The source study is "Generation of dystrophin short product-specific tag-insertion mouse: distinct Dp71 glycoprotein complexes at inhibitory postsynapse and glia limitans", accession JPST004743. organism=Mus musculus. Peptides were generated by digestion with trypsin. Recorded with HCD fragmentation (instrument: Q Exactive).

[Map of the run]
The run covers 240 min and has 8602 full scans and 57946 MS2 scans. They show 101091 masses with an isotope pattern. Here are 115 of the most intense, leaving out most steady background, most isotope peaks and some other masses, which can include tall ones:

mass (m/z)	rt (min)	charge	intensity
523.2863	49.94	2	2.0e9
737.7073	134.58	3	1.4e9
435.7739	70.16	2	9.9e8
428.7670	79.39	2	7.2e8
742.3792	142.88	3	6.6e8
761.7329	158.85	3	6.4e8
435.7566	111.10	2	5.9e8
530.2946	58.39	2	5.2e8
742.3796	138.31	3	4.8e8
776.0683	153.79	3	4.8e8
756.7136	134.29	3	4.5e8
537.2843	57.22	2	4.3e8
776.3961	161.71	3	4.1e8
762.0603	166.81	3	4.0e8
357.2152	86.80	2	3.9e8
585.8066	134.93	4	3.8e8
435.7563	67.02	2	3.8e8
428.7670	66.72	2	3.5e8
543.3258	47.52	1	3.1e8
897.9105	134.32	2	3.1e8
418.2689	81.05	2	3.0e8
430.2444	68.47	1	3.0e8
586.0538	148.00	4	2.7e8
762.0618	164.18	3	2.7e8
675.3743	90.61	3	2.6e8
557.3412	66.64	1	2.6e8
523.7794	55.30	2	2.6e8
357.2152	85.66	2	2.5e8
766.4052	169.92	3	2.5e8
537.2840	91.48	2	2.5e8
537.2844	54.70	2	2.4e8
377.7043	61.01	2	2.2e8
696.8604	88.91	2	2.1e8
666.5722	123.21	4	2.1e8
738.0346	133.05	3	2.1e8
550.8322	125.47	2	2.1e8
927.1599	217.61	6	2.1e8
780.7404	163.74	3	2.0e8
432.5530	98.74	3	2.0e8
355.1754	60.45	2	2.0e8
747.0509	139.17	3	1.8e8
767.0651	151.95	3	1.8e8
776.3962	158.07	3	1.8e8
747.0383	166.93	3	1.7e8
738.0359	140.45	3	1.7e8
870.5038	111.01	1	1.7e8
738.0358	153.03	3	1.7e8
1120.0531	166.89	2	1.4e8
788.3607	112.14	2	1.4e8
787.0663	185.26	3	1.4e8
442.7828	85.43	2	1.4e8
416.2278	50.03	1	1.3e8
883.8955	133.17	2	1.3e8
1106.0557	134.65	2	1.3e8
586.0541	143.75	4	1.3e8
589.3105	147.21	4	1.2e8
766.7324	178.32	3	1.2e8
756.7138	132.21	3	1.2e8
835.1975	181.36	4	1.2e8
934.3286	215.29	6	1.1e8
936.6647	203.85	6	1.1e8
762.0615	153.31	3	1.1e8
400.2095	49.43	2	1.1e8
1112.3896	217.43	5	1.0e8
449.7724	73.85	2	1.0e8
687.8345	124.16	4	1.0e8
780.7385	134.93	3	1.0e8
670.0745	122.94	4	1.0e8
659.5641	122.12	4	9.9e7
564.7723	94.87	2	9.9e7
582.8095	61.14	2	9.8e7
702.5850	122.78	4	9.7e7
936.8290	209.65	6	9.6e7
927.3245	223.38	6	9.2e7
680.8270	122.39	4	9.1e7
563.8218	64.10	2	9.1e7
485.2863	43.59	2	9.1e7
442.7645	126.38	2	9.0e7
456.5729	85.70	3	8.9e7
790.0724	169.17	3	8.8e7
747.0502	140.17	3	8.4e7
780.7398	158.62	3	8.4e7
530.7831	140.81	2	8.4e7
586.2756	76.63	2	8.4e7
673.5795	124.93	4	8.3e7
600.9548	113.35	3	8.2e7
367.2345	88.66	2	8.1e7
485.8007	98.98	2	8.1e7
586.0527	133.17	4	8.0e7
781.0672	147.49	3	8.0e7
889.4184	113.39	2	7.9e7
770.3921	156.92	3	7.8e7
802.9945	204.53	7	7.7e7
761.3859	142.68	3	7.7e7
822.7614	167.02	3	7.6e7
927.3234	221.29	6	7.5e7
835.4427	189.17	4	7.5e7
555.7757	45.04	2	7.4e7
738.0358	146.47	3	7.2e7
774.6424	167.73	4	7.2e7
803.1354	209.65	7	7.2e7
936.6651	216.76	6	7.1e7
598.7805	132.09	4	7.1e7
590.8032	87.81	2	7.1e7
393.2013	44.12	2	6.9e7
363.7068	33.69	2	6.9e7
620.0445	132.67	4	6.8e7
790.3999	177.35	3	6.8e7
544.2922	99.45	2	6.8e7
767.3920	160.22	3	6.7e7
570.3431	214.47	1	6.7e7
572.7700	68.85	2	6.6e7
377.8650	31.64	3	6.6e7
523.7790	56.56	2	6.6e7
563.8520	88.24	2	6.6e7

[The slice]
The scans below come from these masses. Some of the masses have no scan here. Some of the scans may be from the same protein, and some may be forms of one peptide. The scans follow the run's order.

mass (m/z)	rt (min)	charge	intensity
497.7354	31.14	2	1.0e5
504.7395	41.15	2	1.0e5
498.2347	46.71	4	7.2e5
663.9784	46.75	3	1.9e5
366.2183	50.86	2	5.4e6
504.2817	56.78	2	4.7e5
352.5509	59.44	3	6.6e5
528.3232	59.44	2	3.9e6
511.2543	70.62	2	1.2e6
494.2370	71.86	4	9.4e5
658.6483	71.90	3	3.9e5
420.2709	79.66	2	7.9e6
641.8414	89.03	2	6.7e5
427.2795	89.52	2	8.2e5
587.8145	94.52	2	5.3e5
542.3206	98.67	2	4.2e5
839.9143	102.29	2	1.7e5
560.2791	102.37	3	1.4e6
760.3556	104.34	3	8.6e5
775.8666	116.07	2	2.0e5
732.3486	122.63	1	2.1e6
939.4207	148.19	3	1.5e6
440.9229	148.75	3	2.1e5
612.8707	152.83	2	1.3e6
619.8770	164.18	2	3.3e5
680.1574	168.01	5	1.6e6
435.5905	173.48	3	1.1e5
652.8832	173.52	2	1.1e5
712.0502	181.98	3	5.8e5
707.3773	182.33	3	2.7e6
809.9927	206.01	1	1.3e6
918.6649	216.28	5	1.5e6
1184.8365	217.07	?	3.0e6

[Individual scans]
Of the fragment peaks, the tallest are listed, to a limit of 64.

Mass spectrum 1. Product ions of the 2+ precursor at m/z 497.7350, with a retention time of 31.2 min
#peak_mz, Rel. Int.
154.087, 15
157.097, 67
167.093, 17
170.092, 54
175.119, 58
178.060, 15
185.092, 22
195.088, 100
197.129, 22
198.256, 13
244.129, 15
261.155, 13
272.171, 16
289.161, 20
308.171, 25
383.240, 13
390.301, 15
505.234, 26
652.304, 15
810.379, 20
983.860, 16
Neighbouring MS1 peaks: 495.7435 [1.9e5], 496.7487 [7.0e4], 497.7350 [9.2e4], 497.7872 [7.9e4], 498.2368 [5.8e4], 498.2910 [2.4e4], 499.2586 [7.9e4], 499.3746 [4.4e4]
Suggested sequence: SPSAFSENR
ID confidence: near certain, 99%
Competing matches: n/a
Protein: Rab11 family-interacting protein 2 (Rab11fip2, G3XA57)
Peaks accounted for:
157.10  a2
175.12  y1
185.09  b2
244.13  a3
289.16  y2
505.23  y4
652.30  y5
810.38  y7

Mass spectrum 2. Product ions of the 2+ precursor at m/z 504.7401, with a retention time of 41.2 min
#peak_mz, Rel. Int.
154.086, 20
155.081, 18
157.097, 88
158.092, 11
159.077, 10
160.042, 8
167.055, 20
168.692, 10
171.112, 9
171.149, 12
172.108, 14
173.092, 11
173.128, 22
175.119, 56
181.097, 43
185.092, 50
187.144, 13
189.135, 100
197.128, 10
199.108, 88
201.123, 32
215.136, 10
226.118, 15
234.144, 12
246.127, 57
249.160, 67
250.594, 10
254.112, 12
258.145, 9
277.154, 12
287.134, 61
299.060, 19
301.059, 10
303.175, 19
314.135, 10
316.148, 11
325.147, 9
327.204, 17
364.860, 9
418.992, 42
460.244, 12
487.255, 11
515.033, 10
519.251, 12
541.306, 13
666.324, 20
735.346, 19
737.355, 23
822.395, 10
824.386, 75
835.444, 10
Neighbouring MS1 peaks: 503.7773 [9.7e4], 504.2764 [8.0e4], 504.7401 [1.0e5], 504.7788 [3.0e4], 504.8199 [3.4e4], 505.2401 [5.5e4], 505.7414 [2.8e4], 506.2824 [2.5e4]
Against scan 1, this peptide measures about 14.01 Da heavier. The peaks in common include that scan's b2. Moved by the same mass: scan 1's y1 to 189.14, y2 to 303.18, y4 to 519.25, y5 to 666.32, y7 to 824.39.
Suggested sequence: SPSAFSENR(+14.02)
ID confidence: likely, 70%
Competing matches: SPSAFSE(+14.02)NR (long shot, 15%)
Protein: Rab11 family-interacting protein 2 (Rab11fip2, G3XA57)
Peaks accounted for, assuming the first:
157.10  a2
172.11  y1-NH3
185.09  b2
189.14  y1
254.11  b3-H2O
303.18  y2
325.15  b4-H2O
519.25  y4
666.32  y5
737.36  y6
824.39  y7

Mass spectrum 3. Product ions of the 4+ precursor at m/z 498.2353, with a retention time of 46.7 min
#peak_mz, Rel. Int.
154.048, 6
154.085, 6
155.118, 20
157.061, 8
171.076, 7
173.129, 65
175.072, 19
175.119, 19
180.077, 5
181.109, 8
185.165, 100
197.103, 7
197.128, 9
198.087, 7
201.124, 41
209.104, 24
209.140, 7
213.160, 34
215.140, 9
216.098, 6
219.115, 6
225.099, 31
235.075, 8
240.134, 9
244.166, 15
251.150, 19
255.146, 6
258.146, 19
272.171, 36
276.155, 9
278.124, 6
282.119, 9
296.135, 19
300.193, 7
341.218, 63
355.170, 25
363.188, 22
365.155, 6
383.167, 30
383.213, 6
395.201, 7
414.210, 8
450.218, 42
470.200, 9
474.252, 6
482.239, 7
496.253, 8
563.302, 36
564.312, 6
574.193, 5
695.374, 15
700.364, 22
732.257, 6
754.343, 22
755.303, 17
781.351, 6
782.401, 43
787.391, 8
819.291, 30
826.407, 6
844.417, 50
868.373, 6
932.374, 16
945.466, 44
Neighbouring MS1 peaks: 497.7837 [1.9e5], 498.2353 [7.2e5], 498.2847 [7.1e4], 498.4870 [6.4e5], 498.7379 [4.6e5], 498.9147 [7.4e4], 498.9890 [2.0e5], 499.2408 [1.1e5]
Suggested sequence: LSSAHSM(+15.99)SDLTGSHLSSEK
ID confidence: near certain, 99%
Competing matches: n/a
Protein: Rab11 family-interacting protein 2 (Rab11fip2, G3XA57)
Peaks accounted for:
173.13  a2
201.12  b2
258.15  y2-H2O
276.16  y2
278.12  int SAH-H2O
282.12  int GSH
296.14  int SAH
363.19  y3
383.17  int SSAH
395.20  int GSHL
450.22  y4
482.24  p-CH4SO(4+)
496.25  b5
563.30  y5
700.36  y6
787.39  y7
826.41  y8-H2O
844.42  y8
932.37  b9
945.47  y9
Probably mixed in: LVSPEQPPK (2+), giving b2 213.16, y2 244.17, b3 300.19, y3 341.22, y6 695.37, y7 782.40

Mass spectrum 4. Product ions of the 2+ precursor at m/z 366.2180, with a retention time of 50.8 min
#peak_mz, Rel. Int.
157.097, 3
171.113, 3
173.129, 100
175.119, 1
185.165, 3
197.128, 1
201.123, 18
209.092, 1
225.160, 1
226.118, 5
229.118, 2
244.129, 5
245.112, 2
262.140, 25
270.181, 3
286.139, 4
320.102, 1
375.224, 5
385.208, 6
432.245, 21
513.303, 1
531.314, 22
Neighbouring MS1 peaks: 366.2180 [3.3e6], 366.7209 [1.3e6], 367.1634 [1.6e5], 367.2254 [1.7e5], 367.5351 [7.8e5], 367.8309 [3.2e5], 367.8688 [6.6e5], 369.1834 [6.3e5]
Suggested sequence: SLVGLDK
ID confidence: near certain, 98%
Competing matches: n/a
Protein: Rab11 family-interacting protein 2 (Rab11fip2, G3XA57)
Peaks accounted for:
157.10  int VG
171.11  int GL
173.13  a2
201.12  b2
229.12  int LD
244.13  y2-H2O
245.11  y2-NH3
262.14  y2
270.18  int LVG
286.14  int GLD
375.22  y3
385.21  int VGLD
432.25  y4
513.30  y5-H2O
531.31  y5

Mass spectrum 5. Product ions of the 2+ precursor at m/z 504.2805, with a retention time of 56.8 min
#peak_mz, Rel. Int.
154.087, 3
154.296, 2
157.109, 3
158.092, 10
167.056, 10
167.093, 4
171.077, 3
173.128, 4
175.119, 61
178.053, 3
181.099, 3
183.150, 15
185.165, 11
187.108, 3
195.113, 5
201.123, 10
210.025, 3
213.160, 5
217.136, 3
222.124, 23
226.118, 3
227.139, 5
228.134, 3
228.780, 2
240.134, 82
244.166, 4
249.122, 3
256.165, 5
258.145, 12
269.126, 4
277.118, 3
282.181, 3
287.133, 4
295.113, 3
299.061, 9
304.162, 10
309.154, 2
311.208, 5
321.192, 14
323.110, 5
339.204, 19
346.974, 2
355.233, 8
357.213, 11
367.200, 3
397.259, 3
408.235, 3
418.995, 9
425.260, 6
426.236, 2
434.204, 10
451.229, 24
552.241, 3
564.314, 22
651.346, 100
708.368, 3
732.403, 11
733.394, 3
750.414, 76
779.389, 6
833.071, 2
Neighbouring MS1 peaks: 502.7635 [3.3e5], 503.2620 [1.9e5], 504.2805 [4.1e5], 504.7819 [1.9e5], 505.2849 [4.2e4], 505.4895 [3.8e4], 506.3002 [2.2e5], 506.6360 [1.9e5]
Suggested sequence: EKVSLFER
ID confidence: near certain, 99%
Competing matches: n/a
Protein: Rab11 family-interacting protein 2 (Rab11fip2, G3XA57)
Peaks accounted for:
157.11  y1-H2O
158.09  y1-NH3
173.13  int SL-CO
175.12  y1
187.11  int VS
201.12  int SL
240.13  b2-H2O
249.12  int FE-CO
258.15  b2
277.12  int FE
287.13  y2-NH3
304.16  y2
339.20  b3-H2O
357.21  b3
367.20  y6-NH3(2+)
426.24  b4-H2O
434.20  y3-NH3
451.23  y3
564.31  y4
651.35  y5
732.40  y6-H2O
733.39  y6-NH3
750.41  y6

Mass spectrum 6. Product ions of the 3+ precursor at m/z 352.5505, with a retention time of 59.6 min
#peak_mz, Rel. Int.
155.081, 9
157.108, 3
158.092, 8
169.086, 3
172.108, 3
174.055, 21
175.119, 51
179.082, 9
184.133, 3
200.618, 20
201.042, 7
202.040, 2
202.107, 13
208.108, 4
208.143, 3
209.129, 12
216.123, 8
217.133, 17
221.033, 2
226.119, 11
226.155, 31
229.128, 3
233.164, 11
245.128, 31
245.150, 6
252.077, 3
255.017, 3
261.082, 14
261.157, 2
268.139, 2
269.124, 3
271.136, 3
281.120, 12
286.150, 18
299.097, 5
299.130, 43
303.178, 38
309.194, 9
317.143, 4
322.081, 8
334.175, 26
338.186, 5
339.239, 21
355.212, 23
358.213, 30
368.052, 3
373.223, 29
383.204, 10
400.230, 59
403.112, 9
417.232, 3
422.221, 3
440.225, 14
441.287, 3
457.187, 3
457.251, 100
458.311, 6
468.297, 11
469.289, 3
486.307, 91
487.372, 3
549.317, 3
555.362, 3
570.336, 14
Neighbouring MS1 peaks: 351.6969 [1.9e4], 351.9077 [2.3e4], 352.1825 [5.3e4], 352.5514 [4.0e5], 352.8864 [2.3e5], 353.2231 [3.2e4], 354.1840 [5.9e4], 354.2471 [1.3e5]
Suggested sequence: KPFLLGPQR
ID confidence: near certain, 99%
Competing matches: n/a
Protein: Rab11 family-interacting protein 2 (Rab11fip2, G3XA57)
Peaks accounted for:
155.08  int GP
157.11  y1-H2O
158.09  y1-NH3
175.12  y1
200.62  y3(2+)
208.14  b2-H2O
209.13  b2-NH3
217.13  int PF-CO
226.12  int PQ
226.16  b2
229.13  y4(2+)
233.16  int FL-CO
245.13  int PF
261.16  int FL
286.15  y2-NH3
303.18  y2
355.21  b3-H2O
358.21  int PFL
373.22  b3
383.20  y3-NH3
400.23  y3
440.23  y4-NH3
457.25  y4
458.31  a4
468.30  b4-H2O
486.31  b4
570.34  y5

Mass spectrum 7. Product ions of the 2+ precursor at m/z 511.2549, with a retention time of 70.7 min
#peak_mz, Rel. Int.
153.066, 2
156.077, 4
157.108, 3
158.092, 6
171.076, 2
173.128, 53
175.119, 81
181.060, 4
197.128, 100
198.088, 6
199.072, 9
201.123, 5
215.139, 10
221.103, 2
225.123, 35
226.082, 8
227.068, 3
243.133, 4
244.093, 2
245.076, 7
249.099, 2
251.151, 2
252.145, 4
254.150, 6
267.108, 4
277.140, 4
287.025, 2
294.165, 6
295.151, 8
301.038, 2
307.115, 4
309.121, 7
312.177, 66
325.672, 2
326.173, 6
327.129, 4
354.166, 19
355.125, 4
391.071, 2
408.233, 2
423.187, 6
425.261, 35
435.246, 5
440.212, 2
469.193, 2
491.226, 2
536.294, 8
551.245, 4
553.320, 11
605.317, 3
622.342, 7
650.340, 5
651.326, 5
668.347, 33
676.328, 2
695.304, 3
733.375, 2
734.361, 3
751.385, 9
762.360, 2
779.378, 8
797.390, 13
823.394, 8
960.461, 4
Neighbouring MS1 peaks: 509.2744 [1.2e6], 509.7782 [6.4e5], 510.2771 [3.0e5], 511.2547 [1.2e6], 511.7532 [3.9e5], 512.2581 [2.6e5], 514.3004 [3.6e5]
Suggested sequence: (-17.03)-QLENELHR
ID confidence: likely, 75%
Competing matches: n/a
Peaks accounted for:
157.11  y1-H2O
158.09  y1-NH3
175.12  y1
197.13  a2
215.14  int LE-CO
225.12  b2
226.08  int EN-H2O
243.13  int LE
244.09  int EN
251.15  int LH
294.17  y2-H2O
295.15  y2-NH3
312.18  y2
325.67  y5-H2O(2+)
326.17  a3
354.17  b3
408.23  y3-NH3
425.26  y3
536.29  y4-H2O
650.34  y5-H2O
651.33  y5-NH3
668.35  y5
779.38  y6-H2O
797.39  y6

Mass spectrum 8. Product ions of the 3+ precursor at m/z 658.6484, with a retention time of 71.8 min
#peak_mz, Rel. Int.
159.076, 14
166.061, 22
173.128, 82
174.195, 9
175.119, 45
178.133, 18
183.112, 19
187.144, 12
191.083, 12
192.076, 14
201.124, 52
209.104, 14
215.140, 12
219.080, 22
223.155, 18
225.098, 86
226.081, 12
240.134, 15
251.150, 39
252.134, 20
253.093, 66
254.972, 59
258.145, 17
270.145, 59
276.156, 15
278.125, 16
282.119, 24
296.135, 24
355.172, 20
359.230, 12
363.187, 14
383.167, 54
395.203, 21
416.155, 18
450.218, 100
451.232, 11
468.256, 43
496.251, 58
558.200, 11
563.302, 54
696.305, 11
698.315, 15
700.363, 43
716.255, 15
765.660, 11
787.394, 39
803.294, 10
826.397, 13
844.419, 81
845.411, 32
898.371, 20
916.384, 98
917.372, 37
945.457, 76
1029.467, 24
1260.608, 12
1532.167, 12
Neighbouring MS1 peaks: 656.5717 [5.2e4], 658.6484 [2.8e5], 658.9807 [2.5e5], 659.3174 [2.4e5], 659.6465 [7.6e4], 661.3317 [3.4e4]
Relative to scan 3, this peptide measures about 15.99 Da lighter. The peaks in common include that scan's y2, y3, y4, y5, y6, y7, y8 and y9. Moved by the same mass: that scan's b9 to 916.38.
Suggested sequence: LSSAHSMSDLTGSHLSSEK
ID confidence: near certain, 99%
Competing matches: n/a
Protein: Rab11 family-interacting protein 2 (Rab11fip2, G3XA57)
Peaks accounted for:
159.08  int SA
173.13  a2
183.11  b2-H2O
187.14  int LT-CO
191.08  int SM-CO
201.12  b2
209.10  int AH
215.14  int LT
219.08  int SM
223.16  int HL-CO
225.10  int HS
251.15  int HL
258.15  y2-H2O
270.15  b3-H2O
276.16  y2
278.13  int SAH-H2O
282.12  int GSH
296.14  int SAH
363.19  y3
383.17  int SSAH
395.20  int GSHL
450.22  y4
468.26  a5
496.25  b5
563.30  y5
700.36  y6
787.39  y7
844.42  y8
898.37  b9-H2O
916.38  b9
945.46  y9
1029.47  b10
1260.61  y12

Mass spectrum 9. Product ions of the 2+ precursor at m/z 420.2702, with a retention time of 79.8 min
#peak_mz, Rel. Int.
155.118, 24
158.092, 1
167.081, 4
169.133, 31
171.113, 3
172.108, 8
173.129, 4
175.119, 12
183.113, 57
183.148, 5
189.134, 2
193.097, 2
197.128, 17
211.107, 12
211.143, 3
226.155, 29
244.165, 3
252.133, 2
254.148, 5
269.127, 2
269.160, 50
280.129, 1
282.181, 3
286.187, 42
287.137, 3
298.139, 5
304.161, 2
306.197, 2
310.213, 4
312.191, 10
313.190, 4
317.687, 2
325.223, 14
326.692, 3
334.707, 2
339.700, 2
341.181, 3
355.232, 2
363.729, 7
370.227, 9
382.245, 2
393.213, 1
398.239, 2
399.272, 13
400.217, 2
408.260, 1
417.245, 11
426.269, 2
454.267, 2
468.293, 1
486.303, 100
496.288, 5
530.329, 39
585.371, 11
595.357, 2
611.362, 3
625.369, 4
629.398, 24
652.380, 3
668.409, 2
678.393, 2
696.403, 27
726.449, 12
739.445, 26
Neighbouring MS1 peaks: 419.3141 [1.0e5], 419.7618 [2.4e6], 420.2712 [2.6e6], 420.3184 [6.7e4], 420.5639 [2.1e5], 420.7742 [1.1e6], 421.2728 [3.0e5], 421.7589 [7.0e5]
Suggested sequence: IPVIIER
ID confidence: near certain, 99%
Competing matches: n/a
Protein: Microtubule-associated protein 1 light chain 3 alpha (Map1lc3a, Q91VR7) (or a close relative)
Peaks accounted for:
158.09  y1-NH3
175.12  y1
183.15  a2
211.14  b2
287.14  y2-NH3
304.16  y2
306.20  y5-H2O(2+)
310.21  b3
363.73  y6(2+)
400.22  y3-NH3
417.25  y3
530.33  y4
629.40  y5
726.45  y6

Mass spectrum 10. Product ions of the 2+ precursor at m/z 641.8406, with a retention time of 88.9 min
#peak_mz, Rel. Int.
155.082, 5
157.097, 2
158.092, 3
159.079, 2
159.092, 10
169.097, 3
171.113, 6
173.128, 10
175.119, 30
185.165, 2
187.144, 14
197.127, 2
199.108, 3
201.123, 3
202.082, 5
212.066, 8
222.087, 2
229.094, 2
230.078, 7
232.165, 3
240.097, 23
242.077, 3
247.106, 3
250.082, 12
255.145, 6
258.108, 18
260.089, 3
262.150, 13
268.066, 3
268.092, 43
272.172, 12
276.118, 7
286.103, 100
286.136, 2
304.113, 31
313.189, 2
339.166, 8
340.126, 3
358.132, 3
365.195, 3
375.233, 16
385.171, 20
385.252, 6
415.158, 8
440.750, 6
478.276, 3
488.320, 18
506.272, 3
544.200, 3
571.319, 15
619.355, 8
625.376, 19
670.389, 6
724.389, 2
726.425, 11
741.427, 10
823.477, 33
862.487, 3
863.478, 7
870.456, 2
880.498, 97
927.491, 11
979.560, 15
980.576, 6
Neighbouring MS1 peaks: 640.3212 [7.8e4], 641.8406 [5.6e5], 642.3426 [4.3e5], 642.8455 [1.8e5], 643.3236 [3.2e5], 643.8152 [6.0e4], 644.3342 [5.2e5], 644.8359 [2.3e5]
Suggested sequence: (+27.99)-SSTVGPTHLLSR
ID confidence: very likely, 85%
Competing matches: n/a
Protein: Rab11 family-interacting protein 2 (Rab11fip2, G3XA57)
Peaks accounted for:
155.08  int GP
157.10  int VG
158.09  y1-NH3
171.11  int PT-CO
173.13  int TV-CO
175.12  y1
199.11  int PT
201.12  int TV
262.15  y2
276.12  a3
286.10  b3-H2O
304.11  b3
375.23  y3
385.17  b4-H2O
440.75  y8(2+)
488.32  y4
625.38  y5
726.43  y6
823.48  y7
862.49  y8-H2O
863.48  y8-NH3
880.50  y8
979.56  y9

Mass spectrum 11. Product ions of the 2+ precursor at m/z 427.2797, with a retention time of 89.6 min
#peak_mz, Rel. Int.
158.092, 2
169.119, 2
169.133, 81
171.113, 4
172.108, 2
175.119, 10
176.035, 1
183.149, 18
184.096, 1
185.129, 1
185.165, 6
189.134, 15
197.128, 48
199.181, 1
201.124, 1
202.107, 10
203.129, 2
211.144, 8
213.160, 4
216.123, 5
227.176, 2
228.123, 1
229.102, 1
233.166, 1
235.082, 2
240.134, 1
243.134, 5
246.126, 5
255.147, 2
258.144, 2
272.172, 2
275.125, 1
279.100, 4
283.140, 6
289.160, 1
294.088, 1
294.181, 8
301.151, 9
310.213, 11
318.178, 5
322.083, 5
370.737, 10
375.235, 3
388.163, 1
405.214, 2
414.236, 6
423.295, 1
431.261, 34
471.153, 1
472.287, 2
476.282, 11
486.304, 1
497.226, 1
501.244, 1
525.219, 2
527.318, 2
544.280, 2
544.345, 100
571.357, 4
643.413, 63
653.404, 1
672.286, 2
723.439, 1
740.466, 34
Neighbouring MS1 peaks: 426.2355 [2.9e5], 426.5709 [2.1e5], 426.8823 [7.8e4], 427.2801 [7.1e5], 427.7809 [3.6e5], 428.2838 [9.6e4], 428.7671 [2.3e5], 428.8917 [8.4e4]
Against scan 9, the neutral mass is about 14.02 Da heavier. Recurring here: that scan's b2 and b3. Moved by the same mass: that scan's y1 to 189.13, y2 to 318.18, y3 to 431.26, y4 to 544.35, y5 to 643.41.
Suggested sequence: IPVIIER(+14.02)
ID confidence: toss-up, 55%
Competing matches: IPVIIE(+14.02)R (long shot, 35%)
Protein: Microtubule-associated protein 1 light chain 3 alpha (Map1lc3a, Q91VR7) (or a close relative)
Peaks accounted for, assuming the first:
169.13  int PV-CO
172.11  y1-NH3
183.15  a2
185.17  int VI-CO
189.13  y1
197.13  int PV
199.18  int II-CO
211.14  b2
213.16  int VI
227.18  int II
243.13  int IE
301.15  y2-NH3
310.21  b3
318.18  y2
370.74  y6(2+)
414.24  y3-NH3
423.30  b4
431.26  y3
527.32  y4-NH3
544.35  y4
643.41  y5
723.44  y6-NH3
740.47  y6

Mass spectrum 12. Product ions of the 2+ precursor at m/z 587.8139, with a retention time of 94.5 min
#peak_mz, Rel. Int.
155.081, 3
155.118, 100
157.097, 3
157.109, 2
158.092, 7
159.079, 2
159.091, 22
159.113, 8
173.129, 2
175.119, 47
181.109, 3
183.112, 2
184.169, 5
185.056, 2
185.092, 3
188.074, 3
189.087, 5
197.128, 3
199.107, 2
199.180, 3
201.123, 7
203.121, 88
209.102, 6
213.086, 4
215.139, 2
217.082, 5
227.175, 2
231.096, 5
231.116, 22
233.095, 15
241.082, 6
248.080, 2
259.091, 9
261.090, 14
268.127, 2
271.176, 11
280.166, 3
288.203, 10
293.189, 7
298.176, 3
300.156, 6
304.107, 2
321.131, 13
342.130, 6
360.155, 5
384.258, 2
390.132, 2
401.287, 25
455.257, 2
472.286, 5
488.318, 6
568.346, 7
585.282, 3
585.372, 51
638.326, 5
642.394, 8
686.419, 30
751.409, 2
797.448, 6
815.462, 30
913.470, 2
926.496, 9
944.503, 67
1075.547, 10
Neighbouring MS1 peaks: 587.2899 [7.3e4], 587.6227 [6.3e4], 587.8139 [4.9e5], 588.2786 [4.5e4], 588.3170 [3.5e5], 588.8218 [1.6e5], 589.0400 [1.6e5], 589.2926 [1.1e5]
Suggested sequence: VMEETPSILR
ID confidence: near certain, 99%
Competing matches: n/a
Protein: Rab11 family-interacting protein 2 (Rab11fip2, G3XA57)
Peaks accounted for:
157.10  int PS-CO
157.11  y1-H2O
158.09  y1-NH3
173.13  int SI-CO
175.12  y1
183.11  int SI-H2O
185.09  int PS
199.11  int TP
199.18  int IL-CO
201.12  int SI
203.12  a2
213.09  int ET-H2O
227.18  int IL
231.10  int ET
231.12  b2
233.10  int ME-CO
241.08  int EE-H2O
259.09  int EE
261.09  int ME
271.18  y2-NH3
280.17  int PSI-H2O
288.20  y2
293.19  y5(2+)
298.18  int PSI
360.16  b3
384.26  y3-NH3
390.13  int MEE
401.29  y3
488.32  y4
568.35  y5-NH3
585.37  y5
686.42  y6
797.45  y7-H2O
815.46  y7
926.50  y8-H2O
944.50  y8
1075.55  y9

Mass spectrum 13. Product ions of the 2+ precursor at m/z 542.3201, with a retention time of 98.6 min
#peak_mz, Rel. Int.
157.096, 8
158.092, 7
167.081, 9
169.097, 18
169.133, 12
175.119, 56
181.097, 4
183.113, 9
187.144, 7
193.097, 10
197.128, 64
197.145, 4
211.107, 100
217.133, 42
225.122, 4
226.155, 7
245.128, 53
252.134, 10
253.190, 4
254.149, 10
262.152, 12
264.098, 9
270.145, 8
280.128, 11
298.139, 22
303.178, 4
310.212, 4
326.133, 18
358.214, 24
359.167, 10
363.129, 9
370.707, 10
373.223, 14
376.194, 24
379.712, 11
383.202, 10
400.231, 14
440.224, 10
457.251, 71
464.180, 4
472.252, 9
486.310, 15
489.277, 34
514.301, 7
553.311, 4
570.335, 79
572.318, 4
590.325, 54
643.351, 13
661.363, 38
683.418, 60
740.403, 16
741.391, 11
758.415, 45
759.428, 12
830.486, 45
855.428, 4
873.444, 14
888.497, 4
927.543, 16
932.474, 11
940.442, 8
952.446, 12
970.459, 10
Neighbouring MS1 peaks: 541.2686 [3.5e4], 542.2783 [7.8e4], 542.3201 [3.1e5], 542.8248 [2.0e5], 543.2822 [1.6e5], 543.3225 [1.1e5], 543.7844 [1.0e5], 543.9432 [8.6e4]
Relative to scan 6, the neutral mass is about 28.00 Da heavier. Recurring here: scan 6's y1, y2, y3, y4 and y5. Moved by the same mass: scan 6's b2 to 254.15, b4 to 514.30.
Suggested sequence: (+27.99)-KPFLLGPQR
ID confidence: likely, 65%
Competing matches: K(+27.99)PFLLGPQR (long shot, 25%)
Protein: Rab11 family-interacting protein 2 (Rab11fip2, G3XA57)
Peaks accounted for, assuming the first:
157.10  b1
158.09  y1-NH3
175.12  y1
226.16  a2
254.15  b2
303.18  y2
358.21  int PFL
373.22  a3
400.23  y3
440.22  y4-NH3
457.25  y4
486.31  a4
514.30  b4
553.31  y5-NH3
570.34  y5
683.42  y6
830.49  y7
927.54  y8

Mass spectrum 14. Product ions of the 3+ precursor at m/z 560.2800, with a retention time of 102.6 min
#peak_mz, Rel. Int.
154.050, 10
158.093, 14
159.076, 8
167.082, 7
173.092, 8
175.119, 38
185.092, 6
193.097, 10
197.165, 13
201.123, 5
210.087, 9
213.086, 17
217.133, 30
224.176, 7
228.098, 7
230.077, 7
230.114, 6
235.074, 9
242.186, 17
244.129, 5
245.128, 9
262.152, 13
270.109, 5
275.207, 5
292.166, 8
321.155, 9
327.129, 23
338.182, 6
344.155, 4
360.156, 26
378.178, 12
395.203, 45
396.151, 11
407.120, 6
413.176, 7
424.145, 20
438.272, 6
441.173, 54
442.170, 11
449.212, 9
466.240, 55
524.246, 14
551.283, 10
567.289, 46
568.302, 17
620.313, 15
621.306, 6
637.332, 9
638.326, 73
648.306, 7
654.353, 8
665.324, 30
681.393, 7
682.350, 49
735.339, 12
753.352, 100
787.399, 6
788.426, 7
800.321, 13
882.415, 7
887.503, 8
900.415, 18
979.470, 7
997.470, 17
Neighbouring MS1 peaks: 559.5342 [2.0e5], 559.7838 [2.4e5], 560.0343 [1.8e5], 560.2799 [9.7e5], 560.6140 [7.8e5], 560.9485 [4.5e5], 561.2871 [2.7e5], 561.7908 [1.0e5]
Suggested sequence: KIPDNNPFDATAGYR
ID confidence: near certain, 99%
Competing matches: n/a
Protein: Rab11 family-interacting protein 2 (Rab11fip2, G3XA57)
Peaks accounted for:
158.09  y1-NH3
173.09  int AT
175.12  y1
185.09  int PD-CO
213.09  int PD
217.13  int PF-CO
224.18  b2-H2O
230.08  int DN
230.11  int TAG
242.19  b2
244.13  int ATA
245.13  int PF
321.16  y2-NH3
327.13  int PDN
338.18  y2
360.16  int PFD
378.18  y3-NH3
395.20  y3
441.17  int PDNN
449.21  y4-NH3
466.24  y4
551.28  b5-NH3
567.29  y5
620.31  y6-H2O
638.33  y6
654.35  a6
665.32  b6-NH3
682.35  b6
735.34  y7-H2O
753.35  y7
882.42  y8-H2O
900.42  y8
979.47  y9-H2O
997.47  y9

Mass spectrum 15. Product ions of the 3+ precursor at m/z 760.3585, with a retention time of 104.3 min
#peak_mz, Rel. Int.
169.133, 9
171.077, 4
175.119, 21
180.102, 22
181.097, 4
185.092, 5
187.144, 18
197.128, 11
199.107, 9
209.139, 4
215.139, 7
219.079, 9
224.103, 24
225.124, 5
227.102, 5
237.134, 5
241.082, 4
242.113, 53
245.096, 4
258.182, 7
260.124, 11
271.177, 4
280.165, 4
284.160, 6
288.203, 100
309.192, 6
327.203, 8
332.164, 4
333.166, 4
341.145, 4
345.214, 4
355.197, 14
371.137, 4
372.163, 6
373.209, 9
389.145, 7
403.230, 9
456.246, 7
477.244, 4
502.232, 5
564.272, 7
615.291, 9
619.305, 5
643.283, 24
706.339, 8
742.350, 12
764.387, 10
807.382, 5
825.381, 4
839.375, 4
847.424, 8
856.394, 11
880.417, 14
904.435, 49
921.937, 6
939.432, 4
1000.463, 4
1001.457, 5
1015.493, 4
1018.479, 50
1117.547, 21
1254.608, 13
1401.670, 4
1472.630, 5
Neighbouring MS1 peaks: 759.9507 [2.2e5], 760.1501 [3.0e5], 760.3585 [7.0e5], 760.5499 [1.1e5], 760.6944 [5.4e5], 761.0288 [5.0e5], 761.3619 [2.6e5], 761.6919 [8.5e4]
Suggested sequence: ASTIM(+15.99)PSSSFHVNPTSSEDLR
ID confidence: near certain, 99%
Competing matches: n/a
Protein: Rab11 family-interacting protein 2 (Rab11fip2, G3XA57)
Peaks accounted for:
175.12  y1
181.10  int PT-H2O
185.09  int PS
187.14  int TI-CO
197.13  int TI-H2O
199.11  int PT
209.14  int HV-CO
215.14  int TI
237.13  int HV
242.11  b3-H2O
245.10  int M(+15.99)P
260.12  b3
271.18  y2-NH3
288.20  y2
345.21  a4
355.20  b4-H2O
373.21  b4
403.23  y3
456.25  b5-CH4SO
502.23  b5-H2O
619.31  y5
643.28  int PSSSFH
706.34  y6
807.38  y7
880.42  y16(2+)
904.44  y8
1000.46  y9-H2O
1001.46  y9-NH3
1018.48  y9
1117.55  y10
1254.61  y11
1401.67  y12

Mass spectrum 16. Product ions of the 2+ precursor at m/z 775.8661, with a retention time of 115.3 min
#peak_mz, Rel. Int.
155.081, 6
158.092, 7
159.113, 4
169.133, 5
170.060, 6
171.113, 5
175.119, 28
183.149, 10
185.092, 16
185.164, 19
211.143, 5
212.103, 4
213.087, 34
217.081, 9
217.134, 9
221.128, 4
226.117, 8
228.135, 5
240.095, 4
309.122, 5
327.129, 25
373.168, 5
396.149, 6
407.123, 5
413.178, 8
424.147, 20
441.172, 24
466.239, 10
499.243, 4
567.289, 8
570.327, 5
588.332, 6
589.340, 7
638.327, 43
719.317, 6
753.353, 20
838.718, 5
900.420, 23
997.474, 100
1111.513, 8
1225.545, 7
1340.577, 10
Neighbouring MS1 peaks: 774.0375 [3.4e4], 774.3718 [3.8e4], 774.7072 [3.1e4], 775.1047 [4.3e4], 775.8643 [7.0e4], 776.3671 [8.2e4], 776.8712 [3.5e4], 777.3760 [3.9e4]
Against scan 14, this peptide measures about 128.10 Da lighter. Recurring here: that scan's y1, y4, y5, y6, y7, y8 and y9.
Suggested sequence: IPDNNPFDATAGYR
ID confidence: near certain, 99%
Competing matches: n/a
Protein: Rab11 family-interacting protein 2 (Rab11fip2, G3XA57)
Peaks accounted for:
158.09  y1-NH3
175.12  y1
183.15  a2
185.09  int PD-CO
211.14  b2
212.10  int NP
213.09  int PD
327.13  int PDN
441.17  int PDNN
466.24  y4
499.24  y9(2+)
567.29  y5
638.33  y6
719.32  y13(2+)
753.35  y7
900.42  y8
997.47  y9
1111.51  y10
1225.55  y11
1340.58  y12

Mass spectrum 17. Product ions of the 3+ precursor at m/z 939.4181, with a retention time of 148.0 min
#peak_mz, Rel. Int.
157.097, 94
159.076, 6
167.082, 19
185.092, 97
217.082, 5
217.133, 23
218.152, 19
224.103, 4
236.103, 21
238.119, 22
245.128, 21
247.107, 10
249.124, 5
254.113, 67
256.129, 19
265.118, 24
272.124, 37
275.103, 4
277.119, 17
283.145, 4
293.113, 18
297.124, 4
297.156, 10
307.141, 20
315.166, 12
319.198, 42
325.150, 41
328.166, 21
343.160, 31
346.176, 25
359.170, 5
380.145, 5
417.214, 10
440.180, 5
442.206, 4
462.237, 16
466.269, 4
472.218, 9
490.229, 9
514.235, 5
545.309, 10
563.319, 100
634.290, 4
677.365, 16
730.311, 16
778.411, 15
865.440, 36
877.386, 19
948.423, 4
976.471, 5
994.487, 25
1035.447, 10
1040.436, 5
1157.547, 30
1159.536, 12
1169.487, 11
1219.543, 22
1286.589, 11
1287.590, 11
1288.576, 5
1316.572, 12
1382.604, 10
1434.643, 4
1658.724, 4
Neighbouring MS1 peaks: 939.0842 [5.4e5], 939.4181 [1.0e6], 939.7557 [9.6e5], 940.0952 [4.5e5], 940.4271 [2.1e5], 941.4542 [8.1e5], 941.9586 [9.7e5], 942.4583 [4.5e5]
Suggested sequence: SPSAFSENRQDYFEYESTNPFTAK with an M+1 precursor
ID confidence: long shot, 30%
Competing matches: n/a
Protein: Rab11 family-interacting protein 2 (Rab11fip2, G3XA57), if the peptide is right
Peaks accounted for:
157.10  a2
159.08  int SA
167.08  b2-H2O
185.09  b2
217.08  int SE
217.13  int PF-CO
218.15  y2
238.12  int PSA-H2O
245.13  int PF
249.12  int FT
254.11  b3-H2O
256.13  int PSA
265.12  int EY-CO
272.12  b3
275.10  int EY-H2O
277.12  int FE
293.11  int EY
315.17  a4
319.20  y3
325.15  b4-H2O
328.17  int PFT-H2O
343.16  b4
346.18  int PFT
359.17  int NPF
380.15  int YES
417.21  int PFTA
440.18  int YFE
462.24  a5
466.27  y4
472.22  b5-H2O
490.23  b5
514.24  int NRQD
545.31  y5-H2O
563.32  y5
677.37  y6
778.41  y7
865.44  y8
976.47  y9-H2O
994.49  y9
1157.55  y10
1219.54  b11
1286.59  y11
1287.59  y11 iso1
1382.60  b12
1658.72  b14

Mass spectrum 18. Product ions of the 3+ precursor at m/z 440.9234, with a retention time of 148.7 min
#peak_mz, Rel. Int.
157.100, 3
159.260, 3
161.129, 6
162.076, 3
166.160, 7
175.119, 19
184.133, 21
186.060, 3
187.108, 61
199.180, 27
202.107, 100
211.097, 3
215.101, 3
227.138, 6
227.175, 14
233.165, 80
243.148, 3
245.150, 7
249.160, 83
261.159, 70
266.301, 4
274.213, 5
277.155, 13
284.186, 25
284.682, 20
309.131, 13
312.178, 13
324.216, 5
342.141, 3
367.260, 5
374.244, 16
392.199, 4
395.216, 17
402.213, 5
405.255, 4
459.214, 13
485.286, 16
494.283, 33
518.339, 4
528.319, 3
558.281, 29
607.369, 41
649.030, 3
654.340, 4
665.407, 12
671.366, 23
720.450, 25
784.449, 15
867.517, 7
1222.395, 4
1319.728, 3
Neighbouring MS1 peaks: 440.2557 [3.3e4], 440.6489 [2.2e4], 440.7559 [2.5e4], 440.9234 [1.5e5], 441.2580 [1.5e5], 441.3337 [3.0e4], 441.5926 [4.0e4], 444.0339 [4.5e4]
Suggested sequence: YILFLIVM(+15.99)HR
ID confidence: near certain, 99%
Competing matches: n/a
Protein: Rab11 family-interacting protein 2 (Rab11fip2, G3XA57)
Peaks accounted for:
175.12  y1
249.16  a2
277.16  b2
312.18  y2
374.24  int ILF
395.22  y3-CH4SO
459.21  y3
494.28  y4-CH4SO
558.28  y4
607.37  y5-CH4SO
654.34  y5-NH3
671.37  y5
720.45  y6-CH4SO
784.45  y6
867.52  y7-CH4SO

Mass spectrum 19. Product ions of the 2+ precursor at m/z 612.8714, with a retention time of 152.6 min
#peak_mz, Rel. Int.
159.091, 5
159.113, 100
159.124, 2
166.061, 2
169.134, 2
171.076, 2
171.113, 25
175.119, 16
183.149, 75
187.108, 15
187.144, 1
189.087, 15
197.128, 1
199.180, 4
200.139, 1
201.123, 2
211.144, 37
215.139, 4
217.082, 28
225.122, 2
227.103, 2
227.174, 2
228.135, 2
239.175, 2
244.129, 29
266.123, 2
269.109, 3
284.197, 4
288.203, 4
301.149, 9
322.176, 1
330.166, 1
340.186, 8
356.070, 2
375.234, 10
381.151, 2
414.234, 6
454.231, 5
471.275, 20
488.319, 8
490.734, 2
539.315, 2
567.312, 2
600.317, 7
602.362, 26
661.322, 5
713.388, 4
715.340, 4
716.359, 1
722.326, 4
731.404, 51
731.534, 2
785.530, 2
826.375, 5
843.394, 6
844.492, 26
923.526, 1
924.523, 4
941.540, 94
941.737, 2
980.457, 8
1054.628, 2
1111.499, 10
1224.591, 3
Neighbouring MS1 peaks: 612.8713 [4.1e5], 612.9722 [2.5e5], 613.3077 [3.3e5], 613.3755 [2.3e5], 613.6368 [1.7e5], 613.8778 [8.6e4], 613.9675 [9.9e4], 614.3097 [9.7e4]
Suggested sequence: GIIPLENLSIR
ID confidence: near certain, 99%
Competing matches: n/a
Protein: Cytohesin-2 (Cyth2, P63034) (or a close relative)
Peaks accounted for:
171.11  b2
175.12  y1
183.15  int IP-CO
199.18  int II-CO
200.14  int NL-CO
201.12  int LS
211.14  int IP
227.17  int II
228.14  int NL
284.20  b3
288.20  y2
322.18  int PLE-H2O
340.19  int PLE
375.23  y3
414.23  y7-NH3(2+)
454.23  int PLEN
471.28  y8(2+)
488.32  y4
567.31  int PLENL
602.36  y5
713.39  y6-H2O
731.40  y6
844.49  y7
923.53  y8-H2O
924.52  y8-NH3
941.54  y8
1054.63  y9

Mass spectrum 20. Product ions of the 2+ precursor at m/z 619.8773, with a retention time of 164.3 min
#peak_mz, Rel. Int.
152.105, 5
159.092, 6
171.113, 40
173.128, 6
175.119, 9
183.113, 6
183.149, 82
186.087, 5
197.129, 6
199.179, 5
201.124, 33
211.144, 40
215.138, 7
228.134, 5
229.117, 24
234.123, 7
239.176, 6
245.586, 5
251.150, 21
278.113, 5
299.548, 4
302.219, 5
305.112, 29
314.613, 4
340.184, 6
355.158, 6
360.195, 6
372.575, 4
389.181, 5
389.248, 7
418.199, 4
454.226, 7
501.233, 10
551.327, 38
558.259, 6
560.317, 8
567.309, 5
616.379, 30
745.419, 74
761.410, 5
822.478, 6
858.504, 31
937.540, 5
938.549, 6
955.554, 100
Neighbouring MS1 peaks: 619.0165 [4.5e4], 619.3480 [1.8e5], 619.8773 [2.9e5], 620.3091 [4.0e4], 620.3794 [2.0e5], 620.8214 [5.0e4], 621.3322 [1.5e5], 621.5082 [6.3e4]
Compared with scan 19, the neutral mass is about 14.01 Da heavier. Recurring here: that scan's b2. Moved by the same mass: scan 19's y2 to 302.22, y3 to 389.25, y5 to 616.38, y6 to 745.42, y7 to 858.50.
Suggested sequence: GIIPLENLSIR(+14.02)
ID confidence: likely, 65%
Competing matches: n/a
Protein: Cytohesin-2 (Cyth2, P63034) (or a close relative), if the peptide is right
Peaks accounted for:
171.11  b2
173.13  int LS-CO
183.11  int LS-H2O
183.15  int IP-CO
201.12  int LS
211.14  int IP
228.13  int NL
302.22  y2
340.18  int PLE
389.25  y3
454.23  int PLEN
616.38  y5
745.42  y6
858.50  y7
937.54  b9
938.55  b9 iso1
955.55  y8

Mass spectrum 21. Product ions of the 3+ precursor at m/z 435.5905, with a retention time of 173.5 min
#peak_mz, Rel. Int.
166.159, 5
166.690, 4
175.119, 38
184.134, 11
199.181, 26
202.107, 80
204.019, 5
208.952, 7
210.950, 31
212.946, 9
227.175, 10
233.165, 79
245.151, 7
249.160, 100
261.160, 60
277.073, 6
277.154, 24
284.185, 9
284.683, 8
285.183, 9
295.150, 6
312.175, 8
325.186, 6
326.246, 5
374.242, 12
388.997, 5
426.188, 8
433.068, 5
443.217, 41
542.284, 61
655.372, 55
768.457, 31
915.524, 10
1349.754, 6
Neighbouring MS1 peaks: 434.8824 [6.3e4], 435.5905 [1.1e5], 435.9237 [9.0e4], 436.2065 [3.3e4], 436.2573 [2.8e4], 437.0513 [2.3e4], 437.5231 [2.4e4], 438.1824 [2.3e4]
Relative to scan 18, this peptide measures about 16.00 Da lighter. The peaks in common include scan 18's b2, y1 and y2. Shifted by that mass: scan 18's y3 to 443.22, y4 to 542.28, y5 to 655.37, y6 to 768.46.
Suggested sequence: YILFLIVMHR
ID confidence: near certain, 99%
Competing matches: n/a
Protein: Rab11 family-interacting protein 2 (Rab11fip2, G3XA57)
Peaks accounted for:
175.12  y1
199.18  int IL-CO
227.18  int IL
233.17  int LF-CO
249.16  a2
261.16  int LF
277.15  b2
295.15  y2-NH3
312.18  y2
326.25  int LIV
374.24  int ILF
426.19  y3-NH3
443.22  y3
542.28  y4
655.37  y5
768.46  y6
915.52  y7

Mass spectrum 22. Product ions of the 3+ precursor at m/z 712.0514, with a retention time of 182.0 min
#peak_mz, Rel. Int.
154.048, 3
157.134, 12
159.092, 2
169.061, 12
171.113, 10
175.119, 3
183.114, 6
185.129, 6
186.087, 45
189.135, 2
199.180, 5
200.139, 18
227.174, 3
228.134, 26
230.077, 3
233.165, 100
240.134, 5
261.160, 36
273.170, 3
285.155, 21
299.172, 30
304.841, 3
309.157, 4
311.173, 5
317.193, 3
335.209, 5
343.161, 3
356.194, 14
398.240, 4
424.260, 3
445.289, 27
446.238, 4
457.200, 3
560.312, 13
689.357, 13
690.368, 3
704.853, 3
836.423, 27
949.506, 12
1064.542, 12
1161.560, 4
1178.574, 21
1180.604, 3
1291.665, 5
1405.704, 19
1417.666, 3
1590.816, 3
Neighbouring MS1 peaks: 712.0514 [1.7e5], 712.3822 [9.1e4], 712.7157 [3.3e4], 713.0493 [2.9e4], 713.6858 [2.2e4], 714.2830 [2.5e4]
Suggested sequence: FLGQVAINLNDIFEDKQR(+14.02)
ID confidence: very likely, 85%
Competing matches: n/a
Protein: Rab11 family-interacting protein 2 (Rab11fip2, G3XA57)
Peaks accounted for:
157.13  int AI-CO
171.11  int LG
185.13  int AI
186.09  int GQ
189.14  y1
200.14  int QV-CO
228.13  int QV
230.08  int ND
233.17  a2
261.16  b2
285.16  int GQV
299.17  int LGQ
317.19  y2
343.16  int LND
356.19  int GQVA
398.24  int LGQV
445.29  y3
446.24  b4
560.31  y4
689.36  y5
836.42  y6
949.51  y7
1064.54  y8
1161.56  y9-NH3
1178.57  y9
1291.67  y10
1405.70  y11

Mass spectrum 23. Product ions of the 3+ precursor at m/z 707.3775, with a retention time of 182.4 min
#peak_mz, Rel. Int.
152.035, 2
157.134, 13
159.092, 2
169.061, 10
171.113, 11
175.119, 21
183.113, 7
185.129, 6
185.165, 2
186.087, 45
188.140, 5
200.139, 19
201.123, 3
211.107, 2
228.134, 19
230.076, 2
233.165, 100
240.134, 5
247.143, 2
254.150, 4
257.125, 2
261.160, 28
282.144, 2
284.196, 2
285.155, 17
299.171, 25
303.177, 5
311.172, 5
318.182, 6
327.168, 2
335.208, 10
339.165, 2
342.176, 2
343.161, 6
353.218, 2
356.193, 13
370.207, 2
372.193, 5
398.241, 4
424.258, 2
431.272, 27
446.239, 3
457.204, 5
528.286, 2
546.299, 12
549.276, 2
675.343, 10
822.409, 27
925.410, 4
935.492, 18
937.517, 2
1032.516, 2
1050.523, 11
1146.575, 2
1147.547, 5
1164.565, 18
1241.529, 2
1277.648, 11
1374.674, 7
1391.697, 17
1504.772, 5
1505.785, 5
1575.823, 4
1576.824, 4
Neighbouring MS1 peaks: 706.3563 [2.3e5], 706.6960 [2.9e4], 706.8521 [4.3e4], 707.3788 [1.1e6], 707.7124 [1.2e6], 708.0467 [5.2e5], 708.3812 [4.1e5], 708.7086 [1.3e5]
Compared with scan 22, this peptide measures about 14.02 Da lighter. Recurring here: that scan's b2 and b4. Shifted by that mass: that scan's y1 to 175.12, y2 to 303.18, y3 to 431.27, y4 to 546.30, y5 to 675.34.
Suggested sequence: FLGQVAINLNDIFEDKQR
ID confidence: near certain, 99%
Competing matches: n/a
Protein: Rab11 family-interacting protein 2 (Rab11fip2, G3XA57)
Peaks accounted for:
157.13  int AI-CO
171.11  int LG
175.12  y1
185.13  int AI
186.09  int GQ
200.14  int QV-CO
228.13  int QV
230.08  int ND
233.17  a2
261.16  b2
284.20  int VAI
285.16  int GQV
299.17  int LGQ
303.18  y2
318.18  b3
342.18  int NLN
343.16  int LND
356.19  int GQVA
398.24  int LGQV
431.27  y3
446.24  b4
457.20  int NLND
528.29  b5-NH3
546.30  y4
675.34  y5
822.41  y6
935.49  y7
1032.52  y8-H2O
1050.52  y8
1147.55  y9-NH3
1164.57  y9
1277.65  y10
1374.67  y11-NH3
1391.70  y11
1504.77  y12
1505.79  y12 iso1
1575.82  y13
1576.82  y13 iso1

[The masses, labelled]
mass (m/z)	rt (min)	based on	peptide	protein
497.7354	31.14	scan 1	SPSAFSENR	Rab11fip2
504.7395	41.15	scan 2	SPSAFSENR(+14.02) (site uncertain)	Rab11fip2
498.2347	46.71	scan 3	LSSAHSM(+15.99)SDLTGSHLSSEK	Rab11fip2
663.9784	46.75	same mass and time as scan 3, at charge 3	LSSAHSM(+15.99)SDLTGSHLSSEK	Rab11fip2
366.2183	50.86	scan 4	SLVGLDK	Rab11fip2
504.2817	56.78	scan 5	EKVSLFER	Rab11fip2
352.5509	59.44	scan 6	KPFLLGPQR	Rab11fip2
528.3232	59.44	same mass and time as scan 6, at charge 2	KPFLLGPQR	Rab11fip2
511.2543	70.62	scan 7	(-17.03)-QLENELHR (uncertain)	-
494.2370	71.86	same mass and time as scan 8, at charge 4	LSSAHSMSDLTGSHLSSEK	Rab11fip2
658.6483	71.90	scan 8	LSSAHSMSDLTGSHLSSEK	Rab11fip2
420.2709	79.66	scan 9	IPVIIER	Map1lc3a (or a close relative)
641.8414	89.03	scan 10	(+27.99)-SSTVGPTHLLSR	Rab11fip2
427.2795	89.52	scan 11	IPVIIER(+14.02) (site uncertain)	Map1lc3a (or a close relative)
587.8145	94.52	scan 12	VMEETPSILR	Rab11fip2
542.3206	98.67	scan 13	(+27.99)-KPFLLGPQR (site uncertain)	Rab11fip2
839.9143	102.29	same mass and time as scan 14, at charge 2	KIPDNNPFDATAGYR	Rab11fip2
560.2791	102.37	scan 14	KIPDNNPFDATAGYR	Rab11fip2
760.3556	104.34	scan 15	ASTIM(+15.99)PSSSFHVNPTSSEDLR	Rab11fip2
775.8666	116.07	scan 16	IPDNNPFDATAGYR	Rab11fip2
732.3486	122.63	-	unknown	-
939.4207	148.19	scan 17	SPSAFSENRQDYFEYESTNPFTAK with an M+1 precursor (only a guess)	Rab11fip2, if the peptide is right
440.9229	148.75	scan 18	YILFLIVM(+15.99)HR	Rab11fip2
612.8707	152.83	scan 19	GIIPLENLSIR	Cyth2 (or a close relative)
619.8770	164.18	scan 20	GIIPLENLSIR(+14.02) (uncertain)	Cyth2 (or a close relative), if the peptide is right
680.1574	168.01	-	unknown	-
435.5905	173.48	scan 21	YILFLIVMHR	Rab11fip2
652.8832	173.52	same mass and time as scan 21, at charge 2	YILFLIVMHR	Rab11fip2
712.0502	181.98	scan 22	FLGQVAINLNDIFEDKQR(+14.02)	Rab11fip2
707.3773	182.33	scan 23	FLGQVAINLNDIFEDKQR	Rab11fip2
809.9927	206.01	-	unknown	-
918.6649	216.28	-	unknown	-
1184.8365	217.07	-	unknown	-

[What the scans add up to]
- Scans 1, 2, 3, 4, 5, 6, 8, 10, 12, 13, 14, 15, 16, 18, 21, 22 and 23: 12 peptides of Rab11 family-interacting protein 2 (Rab11fip2, G3XA57). These scans cover residues 80-114, 213-240, 243-254, 355-362, 388-396, 414-449 and 488-497 of its 512 residues. Scan 17 may belong here too.